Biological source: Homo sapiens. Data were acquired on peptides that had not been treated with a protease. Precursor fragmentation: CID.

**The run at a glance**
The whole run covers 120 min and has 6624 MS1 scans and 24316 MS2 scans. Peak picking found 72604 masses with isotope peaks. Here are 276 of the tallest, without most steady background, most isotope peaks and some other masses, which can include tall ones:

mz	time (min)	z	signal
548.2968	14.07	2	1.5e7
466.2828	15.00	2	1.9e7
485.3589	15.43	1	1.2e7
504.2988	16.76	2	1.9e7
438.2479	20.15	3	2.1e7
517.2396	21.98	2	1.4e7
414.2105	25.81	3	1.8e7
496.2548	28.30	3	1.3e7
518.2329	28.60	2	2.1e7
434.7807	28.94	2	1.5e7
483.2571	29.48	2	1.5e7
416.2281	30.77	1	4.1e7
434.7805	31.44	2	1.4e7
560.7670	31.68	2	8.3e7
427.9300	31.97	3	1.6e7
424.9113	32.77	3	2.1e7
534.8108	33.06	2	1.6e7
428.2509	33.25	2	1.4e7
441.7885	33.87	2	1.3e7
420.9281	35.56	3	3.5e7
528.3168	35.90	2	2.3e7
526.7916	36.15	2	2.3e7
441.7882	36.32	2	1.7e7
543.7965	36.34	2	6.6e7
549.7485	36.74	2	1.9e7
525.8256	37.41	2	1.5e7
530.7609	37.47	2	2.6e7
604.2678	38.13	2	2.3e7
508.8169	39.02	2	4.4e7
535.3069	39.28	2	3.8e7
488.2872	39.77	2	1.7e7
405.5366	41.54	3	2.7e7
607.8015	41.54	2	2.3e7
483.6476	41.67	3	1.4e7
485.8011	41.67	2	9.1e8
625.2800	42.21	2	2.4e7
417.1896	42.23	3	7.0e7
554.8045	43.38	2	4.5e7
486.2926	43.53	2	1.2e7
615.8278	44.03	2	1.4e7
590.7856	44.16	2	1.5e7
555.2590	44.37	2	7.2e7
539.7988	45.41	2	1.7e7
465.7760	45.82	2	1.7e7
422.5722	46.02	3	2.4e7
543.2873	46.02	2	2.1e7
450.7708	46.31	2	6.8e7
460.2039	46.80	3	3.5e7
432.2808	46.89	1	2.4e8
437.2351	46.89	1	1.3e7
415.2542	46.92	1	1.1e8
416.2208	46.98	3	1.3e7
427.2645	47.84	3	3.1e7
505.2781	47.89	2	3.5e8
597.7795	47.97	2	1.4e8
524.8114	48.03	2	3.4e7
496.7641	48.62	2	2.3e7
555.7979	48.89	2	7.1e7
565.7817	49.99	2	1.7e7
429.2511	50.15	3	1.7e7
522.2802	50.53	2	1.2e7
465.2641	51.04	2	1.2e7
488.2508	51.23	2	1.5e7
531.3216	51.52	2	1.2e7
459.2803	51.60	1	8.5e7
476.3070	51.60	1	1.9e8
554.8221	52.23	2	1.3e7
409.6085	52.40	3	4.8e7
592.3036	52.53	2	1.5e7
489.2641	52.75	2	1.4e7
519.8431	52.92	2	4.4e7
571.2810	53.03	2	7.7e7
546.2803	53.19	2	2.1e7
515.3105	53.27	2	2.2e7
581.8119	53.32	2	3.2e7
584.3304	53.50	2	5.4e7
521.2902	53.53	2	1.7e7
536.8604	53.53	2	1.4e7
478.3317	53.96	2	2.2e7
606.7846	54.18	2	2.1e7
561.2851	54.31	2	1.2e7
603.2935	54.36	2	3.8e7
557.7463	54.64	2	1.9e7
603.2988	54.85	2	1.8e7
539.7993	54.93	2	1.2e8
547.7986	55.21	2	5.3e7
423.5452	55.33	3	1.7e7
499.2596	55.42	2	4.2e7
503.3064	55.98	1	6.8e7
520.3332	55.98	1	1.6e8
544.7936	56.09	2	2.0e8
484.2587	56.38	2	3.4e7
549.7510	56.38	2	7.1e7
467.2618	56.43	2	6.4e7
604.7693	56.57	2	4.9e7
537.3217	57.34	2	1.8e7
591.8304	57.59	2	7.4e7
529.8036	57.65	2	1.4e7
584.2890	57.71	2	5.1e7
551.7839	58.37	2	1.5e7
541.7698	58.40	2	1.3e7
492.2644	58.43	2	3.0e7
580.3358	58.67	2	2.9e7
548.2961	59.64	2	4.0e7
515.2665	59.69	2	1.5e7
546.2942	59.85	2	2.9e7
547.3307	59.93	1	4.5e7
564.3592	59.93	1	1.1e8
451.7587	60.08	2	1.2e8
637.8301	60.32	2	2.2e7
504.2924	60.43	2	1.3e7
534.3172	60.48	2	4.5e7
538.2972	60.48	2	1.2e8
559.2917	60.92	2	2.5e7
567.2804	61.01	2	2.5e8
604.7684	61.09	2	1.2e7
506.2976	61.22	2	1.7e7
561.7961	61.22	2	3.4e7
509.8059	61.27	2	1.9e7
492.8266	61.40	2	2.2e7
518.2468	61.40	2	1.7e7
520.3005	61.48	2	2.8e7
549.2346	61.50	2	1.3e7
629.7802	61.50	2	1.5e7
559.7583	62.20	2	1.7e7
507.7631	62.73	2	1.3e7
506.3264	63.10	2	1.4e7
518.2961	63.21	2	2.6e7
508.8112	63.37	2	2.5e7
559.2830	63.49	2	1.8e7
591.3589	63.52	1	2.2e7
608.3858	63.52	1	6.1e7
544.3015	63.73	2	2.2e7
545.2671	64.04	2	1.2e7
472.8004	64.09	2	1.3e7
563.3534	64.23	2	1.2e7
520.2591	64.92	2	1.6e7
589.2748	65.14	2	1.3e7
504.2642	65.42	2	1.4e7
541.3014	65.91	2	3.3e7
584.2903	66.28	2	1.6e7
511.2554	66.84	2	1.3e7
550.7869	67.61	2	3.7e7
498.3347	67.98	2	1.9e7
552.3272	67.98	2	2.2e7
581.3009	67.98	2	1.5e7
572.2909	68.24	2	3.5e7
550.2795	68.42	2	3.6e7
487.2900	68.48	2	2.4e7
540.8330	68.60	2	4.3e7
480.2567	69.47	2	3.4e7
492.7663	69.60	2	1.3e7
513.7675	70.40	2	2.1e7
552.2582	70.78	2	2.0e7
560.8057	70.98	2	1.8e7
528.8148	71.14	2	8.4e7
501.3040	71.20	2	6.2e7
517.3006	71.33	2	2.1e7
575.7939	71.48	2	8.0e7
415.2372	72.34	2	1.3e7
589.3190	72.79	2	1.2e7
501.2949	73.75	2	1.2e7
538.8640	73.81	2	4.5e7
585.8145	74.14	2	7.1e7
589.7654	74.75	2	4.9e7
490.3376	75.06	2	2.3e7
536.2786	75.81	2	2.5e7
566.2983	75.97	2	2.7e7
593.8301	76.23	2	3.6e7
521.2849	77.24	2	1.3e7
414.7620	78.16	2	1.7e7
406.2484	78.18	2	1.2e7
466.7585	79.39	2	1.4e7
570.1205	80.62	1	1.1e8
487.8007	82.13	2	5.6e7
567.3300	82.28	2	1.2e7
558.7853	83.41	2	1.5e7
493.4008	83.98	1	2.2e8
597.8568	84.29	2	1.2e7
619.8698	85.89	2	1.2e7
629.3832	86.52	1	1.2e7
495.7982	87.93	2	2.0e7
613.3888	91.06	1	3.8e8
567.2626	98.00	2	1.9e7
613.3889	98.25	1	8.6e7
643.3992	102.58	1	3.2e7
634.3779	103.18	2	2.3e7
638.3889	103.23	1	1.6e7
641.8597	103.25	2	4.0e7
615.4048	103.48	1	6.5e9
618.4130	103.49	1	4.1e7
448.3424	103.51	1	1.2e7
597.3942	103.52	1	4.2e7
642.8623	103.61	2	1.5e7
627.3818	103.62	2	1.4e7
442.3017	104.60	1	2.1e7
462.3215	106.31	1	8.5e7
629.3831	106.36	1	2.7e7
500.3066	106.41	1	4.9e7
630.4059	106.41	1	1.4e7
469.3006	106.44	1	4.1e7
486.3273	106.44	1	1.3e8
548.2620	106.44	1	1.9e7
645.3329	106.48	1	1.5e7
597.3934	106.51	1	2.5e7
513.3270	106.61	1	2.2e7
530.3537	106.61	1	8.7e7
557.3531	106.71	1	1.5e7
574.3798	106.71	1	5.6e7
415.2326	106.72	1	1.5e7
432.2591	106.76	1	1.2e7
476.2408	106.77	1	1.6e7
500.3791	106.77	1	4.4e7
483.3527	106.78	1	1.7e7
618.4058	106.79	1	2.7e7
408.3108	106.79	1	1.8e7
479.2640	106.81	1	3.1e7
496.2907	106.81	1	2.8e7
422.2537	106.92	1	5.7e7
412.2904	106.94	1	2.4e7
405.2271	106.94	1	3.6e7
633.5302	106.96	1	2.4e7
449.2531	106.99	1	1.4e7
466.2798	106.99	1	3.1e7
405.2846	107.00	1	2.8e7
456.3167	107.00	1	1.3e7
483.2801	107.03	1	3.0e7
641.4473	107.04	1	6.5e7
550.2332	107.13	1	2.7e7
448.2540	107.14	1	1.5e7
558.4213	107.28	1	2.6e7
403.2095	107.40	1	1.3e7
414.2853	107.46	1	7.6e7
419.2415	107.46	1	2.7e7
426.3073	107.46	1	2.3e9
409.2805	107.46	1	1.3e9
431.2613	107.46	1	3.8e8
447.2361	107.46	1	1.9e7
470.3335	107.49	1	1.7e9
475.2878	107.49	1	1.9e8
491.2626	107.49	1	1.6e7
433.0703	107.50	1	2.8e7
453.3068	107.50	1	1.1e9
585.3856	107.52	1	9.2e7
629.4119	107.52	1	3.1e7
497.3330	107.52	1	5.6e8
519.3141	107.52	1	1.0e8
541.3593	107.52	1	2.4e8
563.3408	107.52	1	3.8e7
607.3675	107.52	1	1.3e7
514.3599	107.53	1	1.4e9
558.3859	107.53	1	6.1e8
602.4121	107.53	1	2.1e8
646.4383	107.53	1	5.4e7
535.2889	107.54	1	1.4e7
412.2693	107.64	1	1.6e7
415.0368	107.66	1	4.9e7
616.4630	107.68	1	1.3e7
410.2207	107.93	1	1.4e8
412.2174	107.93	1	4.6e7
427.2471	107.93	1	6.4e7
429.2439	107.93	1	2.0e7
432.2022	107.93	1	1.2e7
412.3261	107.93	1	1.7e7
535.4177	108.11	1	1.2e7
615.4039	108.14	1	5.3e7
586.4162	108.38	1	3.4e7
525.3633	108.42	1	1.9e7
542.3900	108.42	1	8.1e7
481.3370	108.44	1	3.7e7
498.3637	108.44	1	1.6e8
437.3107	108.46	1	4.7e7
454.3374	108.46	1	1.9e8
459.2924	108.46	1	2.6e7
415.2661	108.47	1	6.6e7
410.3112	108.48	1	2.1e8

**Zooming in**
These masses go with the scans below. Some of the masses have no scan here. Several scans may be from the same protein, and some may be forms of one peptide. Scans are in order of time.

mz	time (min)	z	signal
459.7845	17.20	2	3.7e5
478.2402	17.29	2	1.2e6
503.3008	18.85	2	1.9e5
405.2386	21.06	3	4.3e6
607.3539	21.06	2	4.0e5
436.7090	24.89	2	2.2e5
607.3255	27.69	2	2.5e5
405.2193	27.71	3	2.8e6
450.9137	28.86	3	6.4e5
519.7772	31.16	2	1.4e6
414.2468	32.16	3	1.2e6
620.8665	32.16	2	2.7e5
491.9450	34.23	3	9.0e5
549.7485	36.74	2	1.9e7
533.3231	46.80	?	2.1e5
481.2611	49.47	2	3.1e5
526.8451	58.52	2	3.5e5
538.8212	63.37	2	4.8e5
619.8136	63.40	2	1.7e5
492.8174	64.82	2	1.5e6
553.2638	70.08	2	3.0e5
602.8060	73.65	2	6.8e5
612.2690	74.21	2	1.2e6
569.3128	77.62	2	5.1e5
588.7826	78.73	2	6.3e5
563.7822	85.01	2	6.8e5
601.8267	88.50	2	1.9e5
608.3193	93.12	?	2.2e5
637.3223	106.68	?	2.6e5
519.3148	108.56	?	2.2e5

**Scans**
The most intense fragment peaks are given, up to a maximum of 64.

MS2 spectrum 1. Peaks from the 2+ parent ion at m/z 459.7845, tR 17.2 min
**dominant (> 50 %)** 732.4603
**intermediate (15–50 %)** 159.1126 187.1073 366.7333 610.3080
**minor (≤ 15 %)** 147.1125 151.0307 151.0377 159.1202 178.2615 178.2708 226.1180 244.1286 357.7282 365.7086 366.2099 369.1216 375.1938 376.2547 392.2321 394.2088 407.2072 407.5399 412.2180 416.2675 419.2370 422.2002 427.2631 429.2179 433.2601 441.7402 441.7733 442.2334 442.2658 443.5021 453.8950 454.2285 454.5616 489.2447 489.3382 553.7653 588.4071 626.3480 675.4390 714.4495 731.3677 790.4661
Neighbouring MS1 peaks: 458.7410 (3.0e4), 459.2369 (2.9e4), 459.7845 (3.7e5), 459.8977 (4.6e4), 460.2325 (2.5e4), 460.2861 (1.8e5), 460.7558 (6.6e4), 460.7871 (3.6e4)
Peak labels: y1+ +K (147.1125), y3+ +TK (376.2547), y4+ +I (489.3382), y5+ +V (588.4071), y6+ +S (675.4390), y7+ +G (732.4603), y7++ (366.7333), y8++ +V (416.2675), b2+ +SV (187.1073), b3+ +G (244.1286), y7-H2O+ (714.4495), y7-H2O++ (357.7282), b3-H2O+ (226.1180), b5-H2O+ (412.2180), b7-H2O+ (626.3480), a2+ (159.1126)
Assignment: SVGSVITKK [near certain]
Source protein: Tumor protein D52 (TPD52, P55327)

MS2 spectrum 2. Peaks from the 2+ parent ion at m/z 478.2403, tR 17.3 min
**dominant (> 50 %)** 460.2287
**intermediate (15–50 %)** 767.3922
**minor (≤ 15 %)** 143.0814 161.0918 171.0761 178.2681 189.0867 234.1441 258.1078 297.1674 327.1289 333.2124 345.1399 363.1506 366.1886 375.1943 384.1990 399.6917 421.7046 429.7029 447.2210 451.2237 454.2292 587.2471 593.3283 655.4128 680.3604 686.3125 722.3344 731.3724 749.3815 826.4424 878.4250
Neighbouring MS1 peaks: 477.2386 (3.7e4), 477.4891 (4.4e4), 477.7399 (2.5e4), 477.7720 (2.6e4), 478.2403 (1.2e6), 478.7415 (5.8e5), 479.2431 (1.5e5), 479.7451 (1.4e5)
Peak labels: y2+ +SK (234.1441), y3+ +V (333.2124), y5+ +PY (593.3283), y5++ (297.1674), y6+ +S (680.3604), y7+ +S (767.3922), y7++ (384.1990), b2+ +ST (189.0867), b4+ +SS (363.1506), b7+ +PYV (722.3344), y7-H2O+ (749.3815), y7-H2O++ (375.1943), b2-H2O+ (171.0761), b3-H2O+ (258.1078), b4-H2O+ (345.1399), a2+ (161.0918), internal-SPYV (447.2210)
Assignment: STSSPYVSK [near certain]
Source protein: Synaptotagmin-like protein 2 (SYTL2, Q9HCH5)

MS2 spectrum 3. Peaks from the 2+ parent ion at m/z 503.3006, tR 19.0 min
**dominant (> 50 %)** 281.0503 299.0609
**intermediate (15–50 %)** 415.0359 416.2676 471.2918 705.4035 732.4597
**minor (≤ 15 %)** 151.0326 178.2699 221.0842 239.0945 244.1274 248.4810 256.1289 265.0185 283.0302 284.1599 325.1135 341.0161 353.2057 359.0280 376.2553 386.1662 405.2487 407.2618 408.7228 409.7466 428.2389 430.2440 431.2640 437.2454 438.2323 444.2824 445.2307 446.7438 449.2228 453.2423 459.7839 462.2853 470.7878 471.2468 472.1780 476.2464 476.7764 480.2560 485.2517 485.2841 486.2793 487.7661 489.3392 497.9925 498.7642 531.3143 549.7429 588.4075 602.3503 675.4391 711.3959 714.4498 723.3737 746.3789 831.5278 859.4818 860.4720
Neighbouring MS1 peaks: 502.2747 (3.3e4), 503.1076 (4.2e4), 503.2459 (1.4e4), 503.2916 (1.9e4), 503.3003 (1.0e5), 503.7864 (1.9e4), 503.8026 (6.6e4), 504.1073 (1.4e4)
Relative to scan 1, the neutral mass is about 87.03 Da heavier. Recurring here: that scan's y3+, y4+, y5+, y6+, y7+ and y8++.
Peak labels: y3+ +TKK (376.2553), y4+ +I (489.3392), y5+ +V (588.4075), y6+ +S (675.4391), y7+ +G (732.4597), y8+ +V (831.5278), y8++ (416.2676), y9++ +S (459.7839), b9+ (859.4818), b9++ (430.2440), y7-H2O+ (714.4498), y8-H2O++ (407.2618), b3-H2O+ (256.1289), internal-SVG (244.1274)
Assignment: SSVGSVITKK [near certain]
Source protein: Tumor protein D52 (TPD52, P55327)

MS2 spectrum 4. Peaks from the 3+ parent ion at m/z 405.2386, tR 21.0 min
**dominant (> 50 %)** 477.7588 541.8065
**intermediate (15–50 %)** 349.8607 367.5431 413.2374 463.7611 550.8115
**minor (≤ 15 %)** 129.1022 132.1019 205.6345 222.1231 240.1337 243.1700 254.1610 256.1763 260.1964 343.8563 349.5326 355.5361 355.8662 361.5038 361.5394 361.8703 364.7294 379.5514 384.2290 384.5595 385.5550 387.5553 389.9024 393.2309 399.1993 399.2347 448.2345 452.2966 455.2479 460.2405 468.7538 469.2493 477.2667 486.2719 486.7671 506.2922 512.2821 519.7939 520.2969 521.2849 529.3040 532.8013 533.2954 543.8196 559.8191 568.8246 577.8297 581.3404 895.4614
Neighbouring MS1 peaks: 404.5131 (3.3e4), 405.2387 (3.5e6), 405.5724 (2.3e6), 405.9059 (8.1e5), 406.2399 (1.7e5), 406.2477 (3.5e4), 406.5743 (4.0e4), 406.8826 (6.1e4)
Peak labels: y1+ +L (132.1019), y2+ +K (260.1964), y9++ (529.3040), b2+ +RP (254.1610), b3++ +R (205.6345), b7++ (413.2374), b8++ +E (477.7588), b9++ +K (541.8065), y2-NH3+ (243.1700), y9-H2O++ (520.2969), b3-NH3+ (393.2309), b8-H2O++ (468.7538), b8-NH3++ (469.2493), b9-H2O++ (532.8013), b9-NH3++ (533.2954), p-H2O+++ (399.2347)
Assignment: RPRLTSNEKL [near certain]
Source protein: Trafficking protein particle complex subunit 4 (TRAPPC4, Q9Y296)

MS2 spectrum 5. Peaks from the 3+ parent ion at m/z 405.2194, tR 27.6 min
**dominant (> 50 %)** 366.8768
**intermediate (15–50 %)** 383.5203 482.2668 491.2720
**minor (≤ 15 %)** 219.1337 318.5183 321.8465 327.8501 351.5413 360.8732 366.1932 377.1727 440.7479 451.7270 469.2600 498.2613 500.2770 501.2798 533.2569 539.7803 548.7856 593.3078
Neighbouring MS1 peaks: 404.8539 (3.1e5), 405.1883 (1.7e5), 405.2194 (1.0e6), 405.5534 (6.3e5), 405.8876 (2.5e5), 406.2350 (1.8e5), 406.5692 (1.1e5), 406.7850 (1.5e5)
Peak labels: y2+ +TV (219.1337), y8++ (501.2798), y9+++ +P (366.8768), b8++ (498.2613), b9++ +T (548.7856), b9-H2O++ (539.7803)
Assignment: DPRHGRYLTV [very likely]
Source protein: Tubulin beta chain (TUBB, P07437) (or a close relative)

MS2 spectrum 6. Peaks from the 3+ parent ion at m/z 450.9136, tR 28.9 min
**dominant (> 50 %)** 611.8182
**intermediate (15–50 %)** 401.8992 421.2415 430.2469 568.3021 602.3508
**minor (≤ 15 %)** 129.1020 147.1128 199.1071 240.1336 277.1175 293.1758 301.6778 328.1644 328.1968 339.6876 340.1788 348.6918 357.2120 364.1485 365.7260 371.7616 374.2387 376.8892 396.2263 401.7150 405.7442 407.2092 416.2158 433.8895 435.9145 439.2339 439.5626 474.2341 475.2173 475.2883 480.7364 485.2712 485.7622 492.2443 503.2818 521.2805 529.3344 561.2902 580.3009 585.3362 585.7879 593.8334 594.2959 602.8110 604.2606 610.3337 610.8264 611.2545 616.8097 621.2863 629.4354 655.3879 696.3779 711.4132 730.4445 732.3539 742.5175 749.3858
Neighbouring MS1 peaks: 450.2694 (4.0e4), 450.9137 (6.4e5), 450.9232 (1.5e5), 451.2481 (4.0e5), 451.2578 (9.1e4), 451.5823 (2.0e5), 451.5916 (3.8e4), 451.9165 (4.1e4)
Peak labels: y1+ +K (147.1128), y3+ +NL (374.2387), y4+ +E (503.2818), y5+ +V (602.3508), y5++ (301.6778), y6+ +K (730.4445), y6++ (365.7260), y7++ +E (430.2469), y9++ +FE (568.3021), y10++ +S (611.8182), b4+ (492.2443), b5+ +E (621.2863), b6+ +K (749.3858), b10++ (602.8110), y1-H2O+ (129.1020), y3-NH3+ (357.2120), y4-H2O+ (485.2712), y7-H2O++ (421.2415), y8-H2O++ (485.7622), b2-NH3+ (199.1071), b4-H2O+ (474.2341), b4-NH3+ (475.2173), b5-NH3+ (604.2606), b6-NH3+ (732.3539), b7-NH3++ (416.2158), b8-NH3++ (480.7364), b10-NH3++ (594.2959), internal-FE (277.1175), internal-SFE (364.1485)
Assignment: KSFEEKVENLK [near certain]
Source protein: Tumor protein D52 (TPD52, P55327)

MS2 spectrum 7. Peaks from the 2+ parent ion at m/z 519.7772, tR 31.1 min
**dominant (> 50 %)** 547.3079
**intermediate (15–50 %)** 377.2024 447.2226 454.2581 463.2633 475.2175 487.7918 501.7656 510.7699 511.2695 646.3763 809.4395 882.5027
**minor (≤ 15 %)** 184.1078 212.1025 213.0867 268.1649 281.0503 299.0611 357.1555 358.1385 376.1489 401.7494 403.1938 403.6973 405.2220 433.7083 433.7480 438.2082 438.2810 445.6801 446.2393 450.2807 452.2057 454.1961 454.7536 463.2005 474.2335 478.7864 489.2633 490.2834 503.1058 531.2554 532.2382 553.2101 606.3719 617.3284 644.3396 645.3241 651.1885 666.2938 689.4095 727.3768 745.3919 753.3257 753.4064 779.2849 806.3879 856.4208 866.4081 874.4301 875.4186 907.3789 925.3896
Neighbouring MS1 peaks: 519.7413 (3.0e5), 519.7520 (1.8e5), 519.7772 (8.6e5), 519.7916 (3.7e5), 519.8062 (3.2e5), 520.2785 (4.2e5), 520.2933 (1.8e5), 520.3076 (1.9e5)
Peak labels: y3+ +TEK (377.2024), y4+ +I (490.2834), y5+ +G (547.3079), y6+ +V (646.3763), y7+ +Y (809.4395), y7++ (405.2220), b2-H2O+ (212.1025), b2-NH3+ (213.0867), b3-NH3+ (376.1489), b4-H2O+ (474.2335), b4-NH3+ (475.2175), b5-H2O+ (531.2554), b5-NH3+ (532.2382), b6-H2O+ (644.3396), b6-NH3+ (645.3241), b7-H2O+ (745.3919), b8-H2O+ (874.4301), b8-NH3+ (875.4186), p-H2O++ (510.7699)
Assignment: QTYVGITEK [near certain]
Source protein: U5 small nuclear ribonucleoprotein 200 kDa helicase (SNRNP200, O75643)

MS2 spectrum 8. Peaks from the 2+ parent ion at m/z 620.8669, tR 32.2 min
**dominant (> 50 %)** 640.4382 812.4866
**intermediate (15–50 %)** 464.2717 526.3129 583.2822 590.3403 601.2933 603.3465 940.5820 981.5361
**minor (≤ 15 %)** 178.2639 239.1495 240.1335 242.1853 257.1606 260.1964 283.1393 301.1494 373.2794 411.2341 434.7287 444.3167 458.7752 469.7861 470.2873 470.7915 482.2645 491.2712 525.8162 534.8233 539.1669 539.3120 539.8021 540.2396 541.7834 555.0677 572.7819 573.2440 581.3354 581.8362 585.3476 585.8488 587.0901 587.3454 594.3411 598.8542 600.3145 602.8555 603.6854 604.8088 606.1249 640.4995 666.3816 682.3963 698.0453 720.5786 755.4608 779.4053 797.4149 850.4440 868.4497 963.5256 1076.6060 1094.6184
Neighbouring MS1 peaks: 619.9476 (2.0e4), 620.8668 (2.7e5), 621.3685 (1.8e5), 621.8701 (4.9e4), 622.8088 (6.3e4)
Peak labels: y2+ +LK (260.1964), y3+ +I (373.2794), y4+ +A (444.3167), y6+ +PV (640.4382), y7+ +D (755.4608), y8+ +G (812.4866), y9+ +K (940.5820), y9++ (470.7915), y10++ +Q (534.8233), y11++ +T (585.3476), b3+ +ATQ (301.1494), b6+ +KGD (601.2933), b8+ +PV (797.4149), b9+ +A (868.4497), b9++ (434.7287), b10+ +I (981.5361), b10++ (491.2712), b11+ +L (1094.6184), y2-H2O+ (242.1853), y10-H2O++ (525.8162), y10-NH3++ (526.3129), b3-H2O+ (283.1393), b4-H2O+ (411.2341), b6-H2O+ (583.2822), b8-H2O+ (779.4053), b9-H2O+ (850.4440), b10-H2O+ (963.5256), b10-H2O++ (482.2645), b11-H2O+ (1076.6060), internal-QK (257.1606), y11++ isotope (585.8488)
Assignment: ATQKGDPVAILK [near certain]
Source protein: Ribosome-binding protein 1 (RRBP1, Q9P2E9)

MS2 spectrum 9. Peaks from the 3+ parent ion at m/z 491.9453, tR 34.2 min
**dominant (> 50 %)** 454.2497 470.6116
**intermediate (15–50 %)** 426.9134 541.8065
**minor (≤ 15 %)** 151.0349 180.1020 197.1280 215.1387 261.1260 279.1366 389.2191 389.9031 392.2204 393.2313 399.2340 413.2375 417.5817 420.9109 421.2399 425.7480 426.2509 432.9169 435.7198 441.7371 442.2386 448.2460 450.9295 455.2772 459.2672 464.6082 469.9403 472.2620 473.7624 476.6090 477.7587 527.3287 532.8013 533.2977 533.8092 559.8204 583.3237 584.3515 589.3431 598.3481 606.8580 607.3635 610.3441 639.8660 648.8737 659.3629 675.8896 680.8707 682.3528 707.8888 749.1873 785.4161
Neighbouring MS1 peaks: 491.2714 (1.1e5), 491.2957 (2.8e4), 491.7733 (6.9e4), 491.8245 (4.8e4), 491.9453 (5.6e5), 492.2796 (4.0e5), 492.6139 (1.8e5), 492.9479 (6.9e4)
Compared with scan 4, this peptide measures about 260.12 Da heavier. Shared peaks include scan 4's b7++, b8++ and b9++. Moved by the same mass, divided by the ion's charge: scan 4's y1+ to 392.2204 (y3+ here), y9++ to 659.3629 (y11++ here).
Peak labels: y2+ +M[+15.9949]L (279.1366), y3+ +L (392.2204), y11++ (659.3629), b7++ (413.2375), b8++ +E (477.7587), b9++ +K (541.8065), b10++ +L (598.3481), y2-CH4SO+ (215.1387), y2-H2O+ (261.1260), b3-NH3+ (393.2313), b5-NH3+ (607.3635), b9-H2O++ (532.8013), b9-NH3++ (533.2977), b10-H2O++ (589.3431), p-CH4SO+++ (470.6116)
Assignment: RPRLTSNEKLM[+15.9949]L [very likely]
Source protein: Trafficking protein particle complex subunit 4 (TRAPPC4, Q9Y296)

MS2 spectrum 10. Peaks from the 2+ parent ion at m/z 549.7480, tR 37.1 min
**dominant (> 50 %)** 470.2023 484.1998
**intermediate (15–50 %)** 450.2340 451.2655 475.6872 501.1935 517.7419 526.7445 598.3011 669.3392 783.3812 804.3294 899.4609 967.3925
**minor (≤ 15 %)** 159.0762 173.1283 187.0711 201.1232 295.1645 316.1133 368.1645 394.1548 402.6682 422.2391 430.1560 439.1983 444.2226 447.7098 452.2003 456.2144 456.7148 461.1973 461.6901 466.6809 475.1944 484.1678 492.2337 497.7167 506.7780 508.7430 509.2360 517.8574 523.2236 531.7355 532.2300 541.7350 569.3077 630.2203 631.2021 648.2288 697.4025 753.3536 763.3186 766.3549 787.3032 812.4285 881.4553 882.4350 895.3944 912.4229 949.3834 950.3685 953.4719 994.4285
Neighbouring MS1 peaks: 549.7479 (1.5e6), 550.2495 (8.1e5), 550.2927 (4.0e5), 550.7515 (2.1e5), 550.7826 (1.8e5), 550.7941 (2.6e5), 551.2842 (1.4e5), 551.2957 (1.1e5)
Peak labels: y2+ +YI (295.1645), y3+ +R (451.2655), y4+ +M[+15.9949] (598.3011), y5+ +A (669.3392), y6+ +N (783.3812), y7+ +E (912.4229), y7++ (456.7148), y8++ +A (492.2337), b2+ +DA (187.0711), b3+ +E (316.1133), b4+ +N (430.1560), b5+ +A (501.1935), b6+ +M[+15.9949] (648.2288), b7+ +R (804.3294), b7++ (402.6682), b8+ +Y (967.3925), b8++ (484.1998), y6-NH3+ (766.3549), y7-NH3+ (895.3944), y7-H2O++ (447.7098), b5-NH3+ (484.1678), b6-H2O+ (630.2203), b6-NH3+ (631.2021), b7-NH3+ (787.3032), b7-NH3++ (394.1548), b8-H2O+ (949.3834), b8-NH3+ (950.3685), b8-H2O++ (475.1944), b8-NH3++ (475.6872), a2+ (159.0762)
Assignment: DAENAM[+15.9949]RYI [near certain]
Source protein: Nuclear cap-binding protein subunit 2 (NCBP2, P52298)

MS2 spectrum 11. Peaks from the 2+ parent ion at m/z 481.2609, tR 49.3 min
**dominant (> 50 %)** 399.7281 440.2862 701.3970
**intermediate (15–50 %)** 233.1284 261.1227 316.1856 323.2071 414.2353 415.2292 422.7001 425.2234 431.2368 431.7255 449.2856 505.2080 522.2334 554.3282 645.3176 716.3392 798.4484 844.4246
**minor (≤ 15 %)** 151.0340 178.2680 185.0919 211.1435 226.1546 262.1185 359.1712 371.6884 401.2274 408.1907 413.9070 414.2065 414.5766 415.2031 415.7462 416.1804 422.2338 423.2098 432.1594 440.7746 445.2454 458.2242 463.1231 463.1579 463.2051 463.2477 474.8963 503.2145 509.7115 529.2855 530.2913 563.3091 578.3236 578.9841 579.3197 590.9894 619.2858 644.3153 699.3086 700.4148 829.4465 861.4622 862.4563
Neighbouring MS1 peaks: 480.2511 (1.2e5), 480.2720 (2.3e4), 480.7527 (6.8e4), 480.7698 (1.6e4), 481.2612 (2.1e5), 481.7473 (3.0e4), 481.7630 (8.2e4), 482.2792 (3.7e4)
Peak labels: y4+ (440.2862), y5+ +N (554.3282), y6+ +F (701.3970), y7+ +P (798.4484), y7++ (399.7281), b2+ +YP (261.1227), b3+ +F (408.1907), b4+ +N (522.2334), b5+ +P (619.2858), b6+ +P (716.3392), b4-NH3+ (505.2080), b6-NH3+ (699.3086), b7-NH3++ (414.2065), a2+ (233.1284), internal-PK (226.1546), internal-FN (262.1185), internal-PPK (323.2071), internal-PFN (359.1712)
Assignment: YPFNPPKV [near certain]
Source protein: Ubiquitin-conjugating enzyme E2 K (UBE2K, P61086)

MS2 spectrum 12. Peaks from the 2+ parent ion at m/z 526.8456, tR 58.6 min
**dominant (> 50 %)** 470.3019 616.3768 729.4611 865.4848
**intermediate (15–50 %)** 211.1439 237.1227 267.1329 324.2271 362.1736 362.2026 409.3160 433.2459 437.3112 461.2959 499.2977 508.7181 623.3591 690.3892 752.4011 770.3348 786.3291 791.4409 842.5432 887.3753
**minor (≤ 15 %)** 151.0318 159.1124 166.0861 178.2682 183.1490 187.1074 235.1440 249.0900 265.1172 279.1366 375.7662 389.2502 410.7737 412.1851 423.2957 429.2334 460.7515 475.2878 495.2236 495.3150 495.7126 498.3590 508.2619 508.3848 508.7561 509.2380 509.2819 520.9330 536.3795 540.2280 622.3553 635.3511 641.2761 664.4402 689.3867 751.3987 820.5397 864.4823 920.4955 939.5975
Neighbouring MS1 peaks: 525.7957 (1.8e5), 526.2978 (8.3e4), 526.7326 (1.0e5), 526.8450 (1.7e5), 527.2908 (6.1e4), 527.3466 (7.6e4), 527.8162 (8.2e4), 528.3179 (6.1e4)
Peak labels: y3+ +RTI (389.2502), y5+ +VQ (616.3768), y6+ +L (729.4611), y7+ +L (842.5432), y8+ +P (939.5975), y8++ (470.3019), b2+ +LP (211.1439), b3+ +L (324.2271), b4+ +L (437.3112), b5+ +V (536.3795), b6+ +Q (664.4402), b7+ +R (820.5397), b7++ (410.7737), b8++ +T (461.2959), y4-H2O+ (499.2977), a2+ (183.1490), a4+ (409.3160), a5+ (508.3848), internal-PLLV (423.2957)
Assignment: LPLLVQRTI [near certain]
Source protein: Bone morphogenetic protein receptor type-1A (BMPR1A, P36894) (or a close relative)
Likely also present: SVLEFLSQK [z=2] - b2+ (187.1074), y3+ (362.2026), b4+ (429.2334), y4+ (475.2878), y5+ (622.3553), b6+ (689.3867), y6+ (751.3987), y7+ (864.4823)

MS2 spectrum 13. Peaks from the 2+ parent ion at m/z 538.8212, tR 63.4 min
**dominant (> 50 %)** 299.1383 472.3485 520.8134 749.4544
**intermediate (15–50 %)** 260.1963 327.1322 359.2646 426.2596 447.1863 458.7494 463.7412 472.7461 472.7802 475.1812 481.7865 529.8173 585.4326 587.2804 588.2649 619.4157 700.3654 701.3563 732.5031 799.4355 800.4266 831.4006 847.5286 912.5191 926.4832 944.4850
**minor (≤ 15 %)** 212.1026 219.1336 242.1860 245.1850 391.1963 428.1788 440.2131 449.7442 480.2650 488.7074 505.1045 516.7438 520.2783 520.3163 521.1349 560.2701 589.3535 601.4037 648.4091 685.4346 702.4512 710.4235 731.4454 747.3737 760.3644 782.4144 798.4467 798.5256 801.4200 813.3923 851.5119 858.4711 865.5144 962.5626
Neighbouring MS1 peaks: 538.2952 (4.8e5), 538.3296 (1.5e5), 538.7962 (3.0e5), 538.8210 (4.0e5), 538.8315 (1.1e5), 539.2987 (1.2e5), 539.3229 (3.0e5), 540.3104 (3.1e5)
Peak labels: y2+ +LK (260.1963), y3+ +V (359.2646), y4+ +L (472.3485), y5+ +I (585.4326), y6+ +F (732.5031), y7+ +D (847.5286), y2-H2O+ (242.1860), b2-H2O+ (212.1026), b3-H2O+ (327.1322), b4-NH3+ (475.1812), b5-H2O+ (587.2804), b5-NH3+ (588.2649), b6-H2O+ (700.3654), b6-NH3+ (701.3563), b7-H2O+ (799.4355), b8-H2O+ (912.5191), p-H2O++ (529.8173)
Assignment: QTDFILVLK [near certain]
Source protein: Putative protein CASTOR3P (CASTOR3P, Q8NAP1)
Likely also present: YYTKGFALL [z=2] - y2+ (245.1850), b3+ (428.1788), y6+ (648.4091), y7+ (749.4544), b6+ (760.3644), b7+ (831.4006), b8+ (944.4850)

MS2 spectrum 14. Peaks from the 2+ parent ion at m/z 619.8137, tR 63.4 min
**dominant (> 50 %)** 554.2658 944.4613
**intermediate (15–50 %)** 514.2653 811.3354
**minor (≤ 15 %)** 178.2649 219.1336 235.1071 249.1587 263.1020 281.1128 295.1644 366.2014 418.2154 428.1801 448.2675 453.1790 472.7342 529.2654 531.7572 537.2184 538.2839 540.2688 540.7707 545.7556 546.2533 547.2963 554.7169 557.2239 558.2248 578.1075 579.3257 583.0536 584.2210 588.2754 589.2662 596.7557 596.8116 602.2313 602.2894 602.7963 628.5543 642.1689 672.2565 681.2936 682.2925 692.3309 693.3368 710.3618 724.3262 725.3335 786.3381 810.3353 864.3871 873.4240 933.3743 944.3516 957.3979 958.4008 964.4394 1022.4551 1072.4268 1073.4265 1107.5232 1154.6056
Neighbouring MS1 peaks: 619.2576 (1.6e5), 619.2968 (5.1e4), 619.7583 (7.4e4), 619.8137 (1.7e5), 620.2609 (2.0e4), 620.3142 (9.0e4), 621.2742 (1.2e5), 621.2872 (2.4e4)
Peak labels: y2+ +YL (295.1644), y3+ +A (366.2014), y4+ +Y (529.2654), y5+ +Y (692.3309), b4+ (547.2963), b5+ +Y (710.3618), b6+ +Y (873.4240), b7+ +A (944.4613), b7++ (472.7342), b8+ +Y (1107.5232), b8++ (554.2658), b5-NH3+ (693.3368), b8-NH3++ (545.7556), internal-YA (235.1071)
Assignment: RYNLYYAYL [near certain]
Source protein: Mechanosensitive cation channel TMEM63B (TMEM63B, Q5T3F8)

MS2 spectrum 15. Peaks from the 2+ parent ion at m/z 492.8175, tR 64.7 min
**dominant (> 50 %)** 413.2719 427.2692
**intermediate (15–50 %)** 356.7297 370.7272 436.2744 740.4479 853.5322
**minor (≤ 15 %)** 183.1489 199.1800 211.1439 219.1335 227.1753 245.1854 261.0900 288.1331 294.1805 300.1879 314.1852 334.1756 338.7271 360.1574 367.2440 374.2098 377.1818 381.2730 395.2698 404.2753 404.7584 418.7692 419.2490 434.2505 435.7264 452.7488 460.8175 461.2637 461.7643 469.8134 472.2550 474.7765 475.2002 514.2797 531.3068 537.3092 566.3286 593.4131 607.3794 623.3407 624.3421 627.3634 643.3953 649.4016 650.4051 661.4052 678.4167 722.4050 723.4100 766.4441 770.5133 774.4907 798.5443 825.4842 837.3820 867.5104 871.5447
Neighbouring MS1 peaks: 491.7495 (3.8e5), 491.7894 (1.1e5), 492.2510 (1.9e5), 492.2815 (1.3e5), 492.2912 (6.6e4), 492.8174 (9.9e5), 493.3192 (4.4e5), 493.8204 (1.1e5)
Peak labels: y2+ +LI (245.1854), y5+ +RM[+15.9949]L (661.4052), y6+ +L (774.4907), y7+ +P (871.5447), y7++ (436.2744), b2+ +LP (211.1439), b5+ +LRM[+15.9949] (627.3634), b5++ (314.1852), b6+ +L (740.4479), b6++ (370.7272), b7+ +L (853.5322), b7++ (427.2692), y2-H2O+ (227.1753), y7-CH4SO++ (404.2753), a2+ (183.1489), p-CH4SO++ (460.8175), internal-PLR (367.2440), internal-M[+15.9949]LL (374.2098), internal-PLRM[+15.9949] (514.2797)
Assignment: LPLRM[+15.9949]LLI [very likely]
Source protein: Synaptotagmin-like protein 2 (SYTL2, Q9HCH5)

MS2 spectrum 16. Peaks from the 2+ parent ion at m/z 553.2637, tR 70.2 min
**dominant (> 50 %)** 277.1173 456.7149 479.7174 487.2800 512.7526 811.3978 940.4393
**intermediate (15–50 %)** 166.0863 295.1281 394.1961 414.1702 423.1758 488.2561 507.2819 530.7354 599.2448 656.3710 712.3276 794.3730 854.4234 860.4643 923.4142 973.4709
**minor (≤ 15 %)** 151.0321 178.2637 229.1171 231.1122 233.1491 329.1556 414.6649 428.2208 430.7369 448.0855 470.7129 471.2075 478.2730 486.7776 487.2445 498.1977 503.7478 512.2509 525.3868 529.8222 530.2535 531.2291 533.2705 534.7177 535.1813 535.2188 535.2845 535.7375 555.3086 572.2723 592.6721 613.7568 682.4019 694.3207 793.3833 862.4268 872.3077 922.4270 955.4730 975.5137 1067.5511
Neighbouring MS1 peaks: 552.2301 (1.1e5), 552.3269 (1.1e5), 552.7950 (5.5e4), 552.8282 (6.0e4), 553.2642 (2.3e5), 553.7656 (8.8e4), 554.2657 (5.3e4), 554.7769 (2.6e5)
Peak labels: y1+ +F (166.0863), y2+ +E (295.1281), y3+ +V (394.1961), y4+ +L (507.2819), b4+ (498.1977), b5+ +T (599.2448), b6+ +L (712.3276), b7+ +V (811.3978), b8+ +E (940.4393), y2-H2O+ (277.1173), b6-H2O+ (694.3207), b7-H2O+ (793.3833), b7-NH3+ (794.3730), b8-H2O+ (922.4270), b8-NH3+ (923.4142)
Assignment: YYGNTLVEF [near certain]
Source protein: Olfactomedin-like protein 2B (OLFML2B, Q68BL8)

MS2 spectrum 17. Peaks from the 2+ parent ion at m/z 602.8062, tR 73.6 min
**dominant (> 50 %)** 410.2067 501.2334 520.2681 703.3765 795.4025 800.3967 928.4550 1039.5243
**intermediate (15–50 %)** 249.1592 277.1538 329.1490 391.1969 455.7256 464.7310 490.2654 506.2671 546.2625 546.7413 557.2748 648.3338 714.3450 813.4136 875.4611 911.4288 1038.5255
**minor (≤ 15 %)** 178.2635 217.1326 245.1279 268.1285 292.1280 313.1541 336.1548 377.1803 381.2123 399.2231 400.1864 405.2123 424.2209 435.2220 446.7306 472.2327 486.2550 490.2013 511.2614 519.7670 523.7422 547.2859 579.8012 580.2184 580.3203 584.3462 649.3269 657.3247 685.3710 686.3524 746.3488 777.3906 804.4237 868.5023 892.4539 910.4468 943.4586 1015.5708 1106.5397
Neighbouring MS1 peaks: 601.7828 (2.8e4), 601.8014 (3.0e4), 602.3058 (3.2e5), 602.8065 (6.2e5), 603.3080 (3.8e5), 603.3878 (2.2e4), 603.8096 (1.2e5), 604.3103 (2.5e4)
Peak labels: y2+ +FF (313.1541), y3+ +P (410.2067), y4+ +F (557.2748), y5+ +K (685.3710), y6+ +D (800.3967), y7+ +Q (928.4550), y7++ (464.7310), y8++ +Y (546.2625), b2+ +LY (277.1538), b3+ +Q (405.2123), b5+ +DK (648.3338), b6+ +F (795.4025), b7+ +P (892.4539), b7++ (446.7306), b8+ +F (1039.5243), b8++ (520.2681), y7-H2O+ (910.4468), y7-NH3+ (911.4288), y7-H2O++ (455.7256), b6-H2O+ (777.3906), b8-H2O++ (511.2614), a2+ (249.1592), internal-FP-CO (217.1326), internal-FP (245.1279), internal-YQ (292.1280), internal-DKF (391.1969)
Assignment: LYQDKFPFF [near certain]
Source protein: U5 small nuclear ribonucleoprotein 200 kDa helicase (SNRNP200, O75643)

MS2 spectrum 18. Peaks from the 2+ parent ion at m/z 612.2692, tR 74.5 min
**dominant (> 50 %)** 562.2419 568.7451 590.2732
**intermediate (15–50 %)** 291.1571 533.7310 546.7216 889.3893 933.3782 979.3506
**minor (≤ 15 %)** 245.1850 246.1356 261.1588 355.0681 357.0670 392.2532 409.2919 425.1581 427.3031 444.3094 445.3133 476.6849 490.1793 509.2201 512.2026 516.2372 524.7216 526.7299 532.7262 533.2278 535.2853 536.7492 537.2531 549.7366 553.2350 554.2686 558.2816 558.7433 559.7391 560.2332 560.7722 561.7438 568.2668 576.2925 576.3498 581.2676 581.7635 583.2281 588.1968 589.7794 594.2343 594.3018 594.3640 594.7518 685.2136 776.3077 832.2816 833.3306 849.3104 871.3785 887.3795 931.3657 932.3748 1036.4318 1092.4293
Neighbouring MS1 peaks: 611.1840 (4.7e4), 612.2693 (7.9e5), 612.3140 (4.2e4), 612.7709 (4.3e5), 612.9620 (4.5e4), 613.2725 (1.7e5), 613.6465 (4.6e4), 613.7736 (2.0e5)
Peak labels: nothing assigned
Assignment: none found

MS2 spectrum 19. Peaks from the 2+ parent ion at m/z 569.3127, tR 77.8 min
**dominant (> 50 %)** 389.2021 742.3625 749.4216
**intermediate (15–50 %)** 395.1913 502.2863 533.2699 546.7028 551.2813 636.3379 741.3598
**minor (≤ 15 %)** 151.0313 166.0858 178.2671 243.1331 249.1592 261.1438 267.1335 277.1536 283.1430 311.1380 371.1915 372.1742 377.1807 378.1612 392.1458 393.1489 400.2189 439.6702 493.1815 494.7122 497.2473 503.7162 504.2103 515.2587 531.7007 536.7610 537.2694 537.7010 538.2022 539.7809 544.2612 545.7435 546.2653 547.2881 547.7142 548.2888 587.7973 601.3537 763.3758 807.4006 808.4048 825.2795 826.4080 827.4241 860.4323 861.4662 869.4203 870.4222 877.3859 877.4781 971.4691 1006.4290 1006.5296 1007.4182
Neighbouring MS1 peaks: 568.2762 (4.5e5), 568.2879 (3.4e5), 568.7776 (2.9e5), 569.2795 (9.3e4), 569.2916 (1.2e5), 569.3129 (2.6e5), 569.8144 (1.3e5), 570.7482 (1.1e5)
Peak labels: y2+ +EL (261.1438), y3+ +Q (389.2021), y4+ +I (502.2863), y5+ +V (601.3537), y7+ +PY (861.4662), b2+ +IY (277.1536), b4+ +PY (537.2694), b5+ +V (636.3379), b6+ +I (749.4216), b7+ +Q (877.4781), b8+ +E (1006.5296), y2-H2O+ (243.1331), y3-H2O+ (371.1915), y3-NH3+ (372.1742), a2+ (249.1592)
Assignment: IYPYVIQEL [near certain]
Source protein: Cytochrome c oxidase subunit 5A, mitochondrial (COX5A, P20674)

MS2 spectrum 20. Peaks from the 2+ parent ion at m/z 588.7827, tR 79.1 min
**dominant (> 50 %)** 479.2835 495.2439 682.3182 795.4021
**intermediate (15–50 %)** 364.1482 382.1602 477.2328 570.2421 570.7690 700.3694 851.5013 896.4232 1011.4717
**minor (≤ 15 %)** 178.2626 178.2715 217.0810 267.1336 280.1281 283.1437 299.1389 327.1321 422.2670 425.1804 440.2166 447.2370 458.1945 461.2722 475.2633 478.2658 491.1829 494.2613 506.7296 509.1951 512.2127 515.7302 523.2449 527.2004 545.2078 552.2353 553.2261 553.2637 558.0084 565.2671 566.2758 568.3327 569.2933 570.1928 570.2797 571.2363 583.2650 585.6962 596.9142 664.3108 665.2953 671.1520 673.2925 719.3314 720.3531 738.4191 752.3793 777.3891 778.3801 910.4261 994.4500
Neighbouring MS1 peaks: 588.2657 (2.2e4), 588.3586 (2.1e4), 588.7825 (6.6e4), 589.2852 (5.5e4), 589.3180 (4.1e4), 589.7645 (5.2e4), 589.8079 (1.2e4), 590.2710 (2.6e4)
Peak labels: y2+ +TF (267.1336), y3+ +D (382.1602), y4+ +L (495.2439), y7+ +SGL (752.3793), b3+ +FYN (425.1804), b4+ +S (512.2127), b6+ +GL (682.3182), b7+ +L (795.4021), b8+ +D (910.4261), b9+ +T (1011.4717), y3-H2O+ (364.1482), y4-H2O+ (477.2328), b6-H2O+ (664.3108), b6-NH3+ (665.2953), b7-H2O+ (777.3891), b7-NH3+ (778.3801), b9-NH3+ (994.4500), a2+ (283.1437), internal-DT (217.0810)
Assignment: FYNSGLLDTF [near certain]
Source protein: UTP--glucose-1-phosphate uridylyltransferase (UGP2, Q16851)

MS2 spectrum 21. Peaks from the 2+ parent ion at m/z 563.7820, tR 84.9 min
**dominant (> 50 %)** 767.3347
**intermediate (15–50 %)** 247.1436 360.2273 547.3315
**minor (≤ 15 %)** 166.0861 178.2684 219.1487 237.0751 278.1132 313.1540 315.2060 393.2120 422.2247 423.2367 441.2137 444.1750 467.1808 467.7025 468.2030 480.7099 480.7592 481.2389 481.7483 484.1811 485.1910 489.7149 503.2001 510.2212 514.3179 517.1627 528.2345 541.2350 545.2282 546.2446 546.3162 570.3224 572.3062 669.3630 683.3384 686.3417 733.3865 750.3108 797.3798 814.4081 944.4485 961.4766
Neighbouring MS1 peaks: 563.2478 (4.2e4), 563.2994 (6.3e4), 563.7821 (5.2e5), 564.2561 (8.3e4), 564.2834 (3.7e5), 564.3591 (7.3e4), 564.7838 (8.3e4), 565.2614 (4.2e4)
Peak labels: y1+ +F (166.0861), y2+ +F (313.1540), y4+ +GA (441.2137), y7+ +PDN (767.3347), b2+ +VF (247.1436), b3+ +L (360.2273), b5+ +PD (572.3062), b8+ +NGA (814.4081), b9+ +F (961.4766), y7-NH3+ (750.3108), b8-NH3+ (797.3798), b9-NH3+ (944.4485), a2+ (219.1487)
Assignment: VFLPDNGAFF [near certain]
Source protein: Mechanosensitive cation channel TMEM63B (TMEM63B, Q5T3F8) (or a close relative)

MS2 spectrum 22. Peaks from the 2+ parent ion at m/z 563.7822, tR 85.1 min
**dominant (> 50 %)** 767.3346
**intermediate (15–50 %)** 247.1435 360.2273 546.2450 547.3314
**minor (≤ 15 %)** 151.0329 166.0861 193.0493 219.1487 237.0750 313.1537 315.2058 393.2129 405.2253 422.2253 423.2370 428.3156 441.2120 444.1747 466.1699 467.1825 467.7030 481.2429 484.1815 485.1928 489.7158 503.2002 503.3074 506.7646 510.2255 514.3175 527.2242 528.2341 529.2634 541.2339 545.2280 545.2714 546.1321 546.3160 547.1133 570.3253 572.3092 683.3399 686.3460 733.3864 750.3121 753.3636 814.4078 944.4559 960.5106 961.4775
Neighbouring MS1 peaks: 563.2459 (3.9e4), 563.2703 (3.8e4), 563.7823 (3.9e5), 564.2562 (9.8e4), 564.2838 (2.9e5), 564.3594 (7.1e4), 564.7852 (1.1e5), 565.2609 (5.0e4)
The same precursor as scan 21 and at about the same time. The peaks in common include that scan's b3+, b5+, b8+, b9+, y1+, y2+, y4+ and y7+.
Peak labels: y1+ +F (166.0861), y2+ +F (313.1537), y4+ +GA (441.2120), y7+ +PDN (767.3346), b2+ +VF (247.1435), b3+ +L (360.2273), b5+ +PD (572.3092), b6+ +N (686.3460), b8+ +GA (814.4078), b9+ +F (961.4775), y7-NH3+ (750.3121), b9-NH3+ (944.4559), a2+ (219.1487)
Assignment: VFLPDNGAFF [near certain]
Source protein: Mechanosensitive cation channel TMEM63B (TMEM63B, Q5T3F8) (or a close relative)

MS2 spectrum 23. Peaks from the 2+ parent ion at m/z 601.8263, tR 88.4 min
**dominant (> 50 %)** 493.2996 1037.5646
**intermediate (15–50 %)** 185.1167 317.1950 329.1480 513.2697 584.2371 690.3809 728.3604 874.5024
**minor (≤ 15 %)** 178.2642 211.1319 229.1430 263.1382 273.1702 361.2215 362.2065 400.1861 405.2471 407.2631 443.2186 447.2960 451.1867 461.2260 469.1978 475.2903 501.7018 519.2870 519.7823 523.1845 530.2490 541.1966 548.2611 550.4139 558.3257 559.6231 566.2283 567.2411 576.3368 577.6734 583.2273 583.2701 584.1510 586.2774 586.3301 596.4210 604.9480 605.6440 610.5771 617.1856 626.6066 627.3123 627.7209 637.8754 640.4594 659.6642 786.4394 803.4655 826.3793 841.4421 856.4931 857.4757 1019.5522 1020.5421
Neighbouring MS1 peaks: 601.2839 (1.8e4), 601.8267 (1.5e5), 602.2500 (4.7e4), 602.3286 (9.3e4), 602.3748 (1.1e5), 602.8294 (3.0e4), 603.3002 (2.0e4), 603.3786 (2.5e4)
Peak labels: y2+ +YF (329.1480), y3+ +A (400.1861), y4+ +L (513.2697), y5+ +N (627.3123), y6+ +T (728.3604), y7+ +L (841.4421), b2+ +VY (263.1382), b3+ +V (362.2065), b4+ +L (475.2903), b5+ +T (576.3368), b6+ +N (690.3809), b7+ +L (803.4655), b8+ +A (874.5024), b9+ +Y (1037.5646), b5-H2O+ (558.3257), b7-NH3+ (786.4394), b8-H2O+ (856.4931), b8-NH3+ (857.4757), b9-H2O+ (1019.5522), b9-NH3+ (1020.5421), a4+ (447.2960)
Assignment: VYVLTNLAYF [near certain]
Source protein: Large neutral amino acids transporter small subunit 1 (SLC7A5, Q01650)

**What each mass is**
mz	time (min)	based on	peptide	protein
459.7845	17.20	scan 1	SVGSVITKK	TPD52
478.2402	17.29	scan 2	STSSPYVSK	SYTL2
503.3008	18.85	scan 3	SSVGSVITKK	TPD52
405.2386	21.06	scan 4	RPRLTSNEKL	TRAPPC4
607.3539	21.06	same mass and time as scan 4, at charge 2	RPRLTSNEKL	TRAPPC4
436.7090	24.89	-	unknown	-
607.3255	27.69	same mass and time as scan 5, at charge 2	DPRHGRYLTV	TUBB (or a close relative)
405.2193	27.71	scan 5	DPRHGRYLTV	TUBB (or a close relative)
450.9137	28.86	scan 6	KSFEEKVENLK	TPD52
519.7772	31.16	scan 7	QTYVGITEK	SNRNP200
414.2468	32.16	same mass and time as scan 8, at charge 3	ATQKGDPVAILK	RRBP1
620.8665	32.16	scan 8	ATQKGDPVAILK	RRBP1
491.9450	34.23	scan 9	RPRLTSNEKLM[+15.9949]L	TRAPPC4
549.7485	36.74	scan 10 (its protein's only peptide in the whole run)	DAENAM[+15.9949]RYI	NCBP2 (rests on one peptide)
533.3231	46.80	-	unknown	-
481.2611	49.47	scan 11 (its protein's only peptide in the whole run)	YPFNPPKV	UBE2K (rests on one peptide)
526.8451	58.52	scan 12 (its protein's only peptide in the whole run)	LPLLVQRTI	BMPR1A (or a close relative) (rests on one peptide)
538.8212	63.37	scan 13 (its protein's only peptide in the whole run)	QTDFILVLK	CASTOR3P (rests on one peptide)
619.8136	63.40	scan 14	RYNLYYAYL	TMEM63B
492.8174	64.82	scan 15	LPLRM[+15.9949]LLI	SYTL2
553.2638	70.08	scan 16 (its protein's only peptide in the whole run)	YYGNTLVEF	OLFML2B (rests on one peptide)
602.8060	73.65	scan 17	LYQDKFPFF	SNRNP200
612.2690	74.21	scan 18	unknown	-
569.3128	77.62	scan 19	IYPYVIQEL	COX5A
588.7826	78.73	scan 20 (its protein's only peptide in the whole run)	FYNSGLLDTF	UGP2 (rests on one peptide)
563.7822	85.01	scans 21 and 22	VFLPDNGAFF	TMEM63B (or a close relative)
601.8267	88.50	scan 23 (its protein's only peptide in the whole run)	VYVLTNLAYF	SLC7A5 (rests on one peptide)
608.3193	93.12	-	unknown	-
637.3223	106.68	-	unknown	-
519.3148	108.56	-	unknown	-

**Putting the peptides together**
- Scans 1, 3 and 6: 3 peptides of Tumor protein D52 (TPD52, P55327). These scans cover residues 155-164 and 175-185 of its 224 residues.
- Scans 2 and 15: 2 peptides of Synaptotagmin-like protein 2 (SYTL2, Q9HCH5). These scans cover residues 395-403 and 922-929 of its 934 residues.
- Scans 4 and 9: 2 peptides of Trafficking protein particle complex subunit 4 (TRAPPC4, Q9Y296). These scans cover residues 100-111 of its 219 residues.
- Scans 7 and 17: 2 peptides of U5 small nuclear ribonucleoprotein 200 kDa helicase (SNRNP200, O75643). These scans cover residues 687-695 and 1320-1328 of its 2136 residues.
- Scans 14, 21 and 22: 2 peptides of Mechanosensitive cation channel TMEM63B (TMEM63B, Q5T3F8). These scans cover residues 560-569 and 660-668 of its 832 residues. 1 of the peptides could also come from a close relative.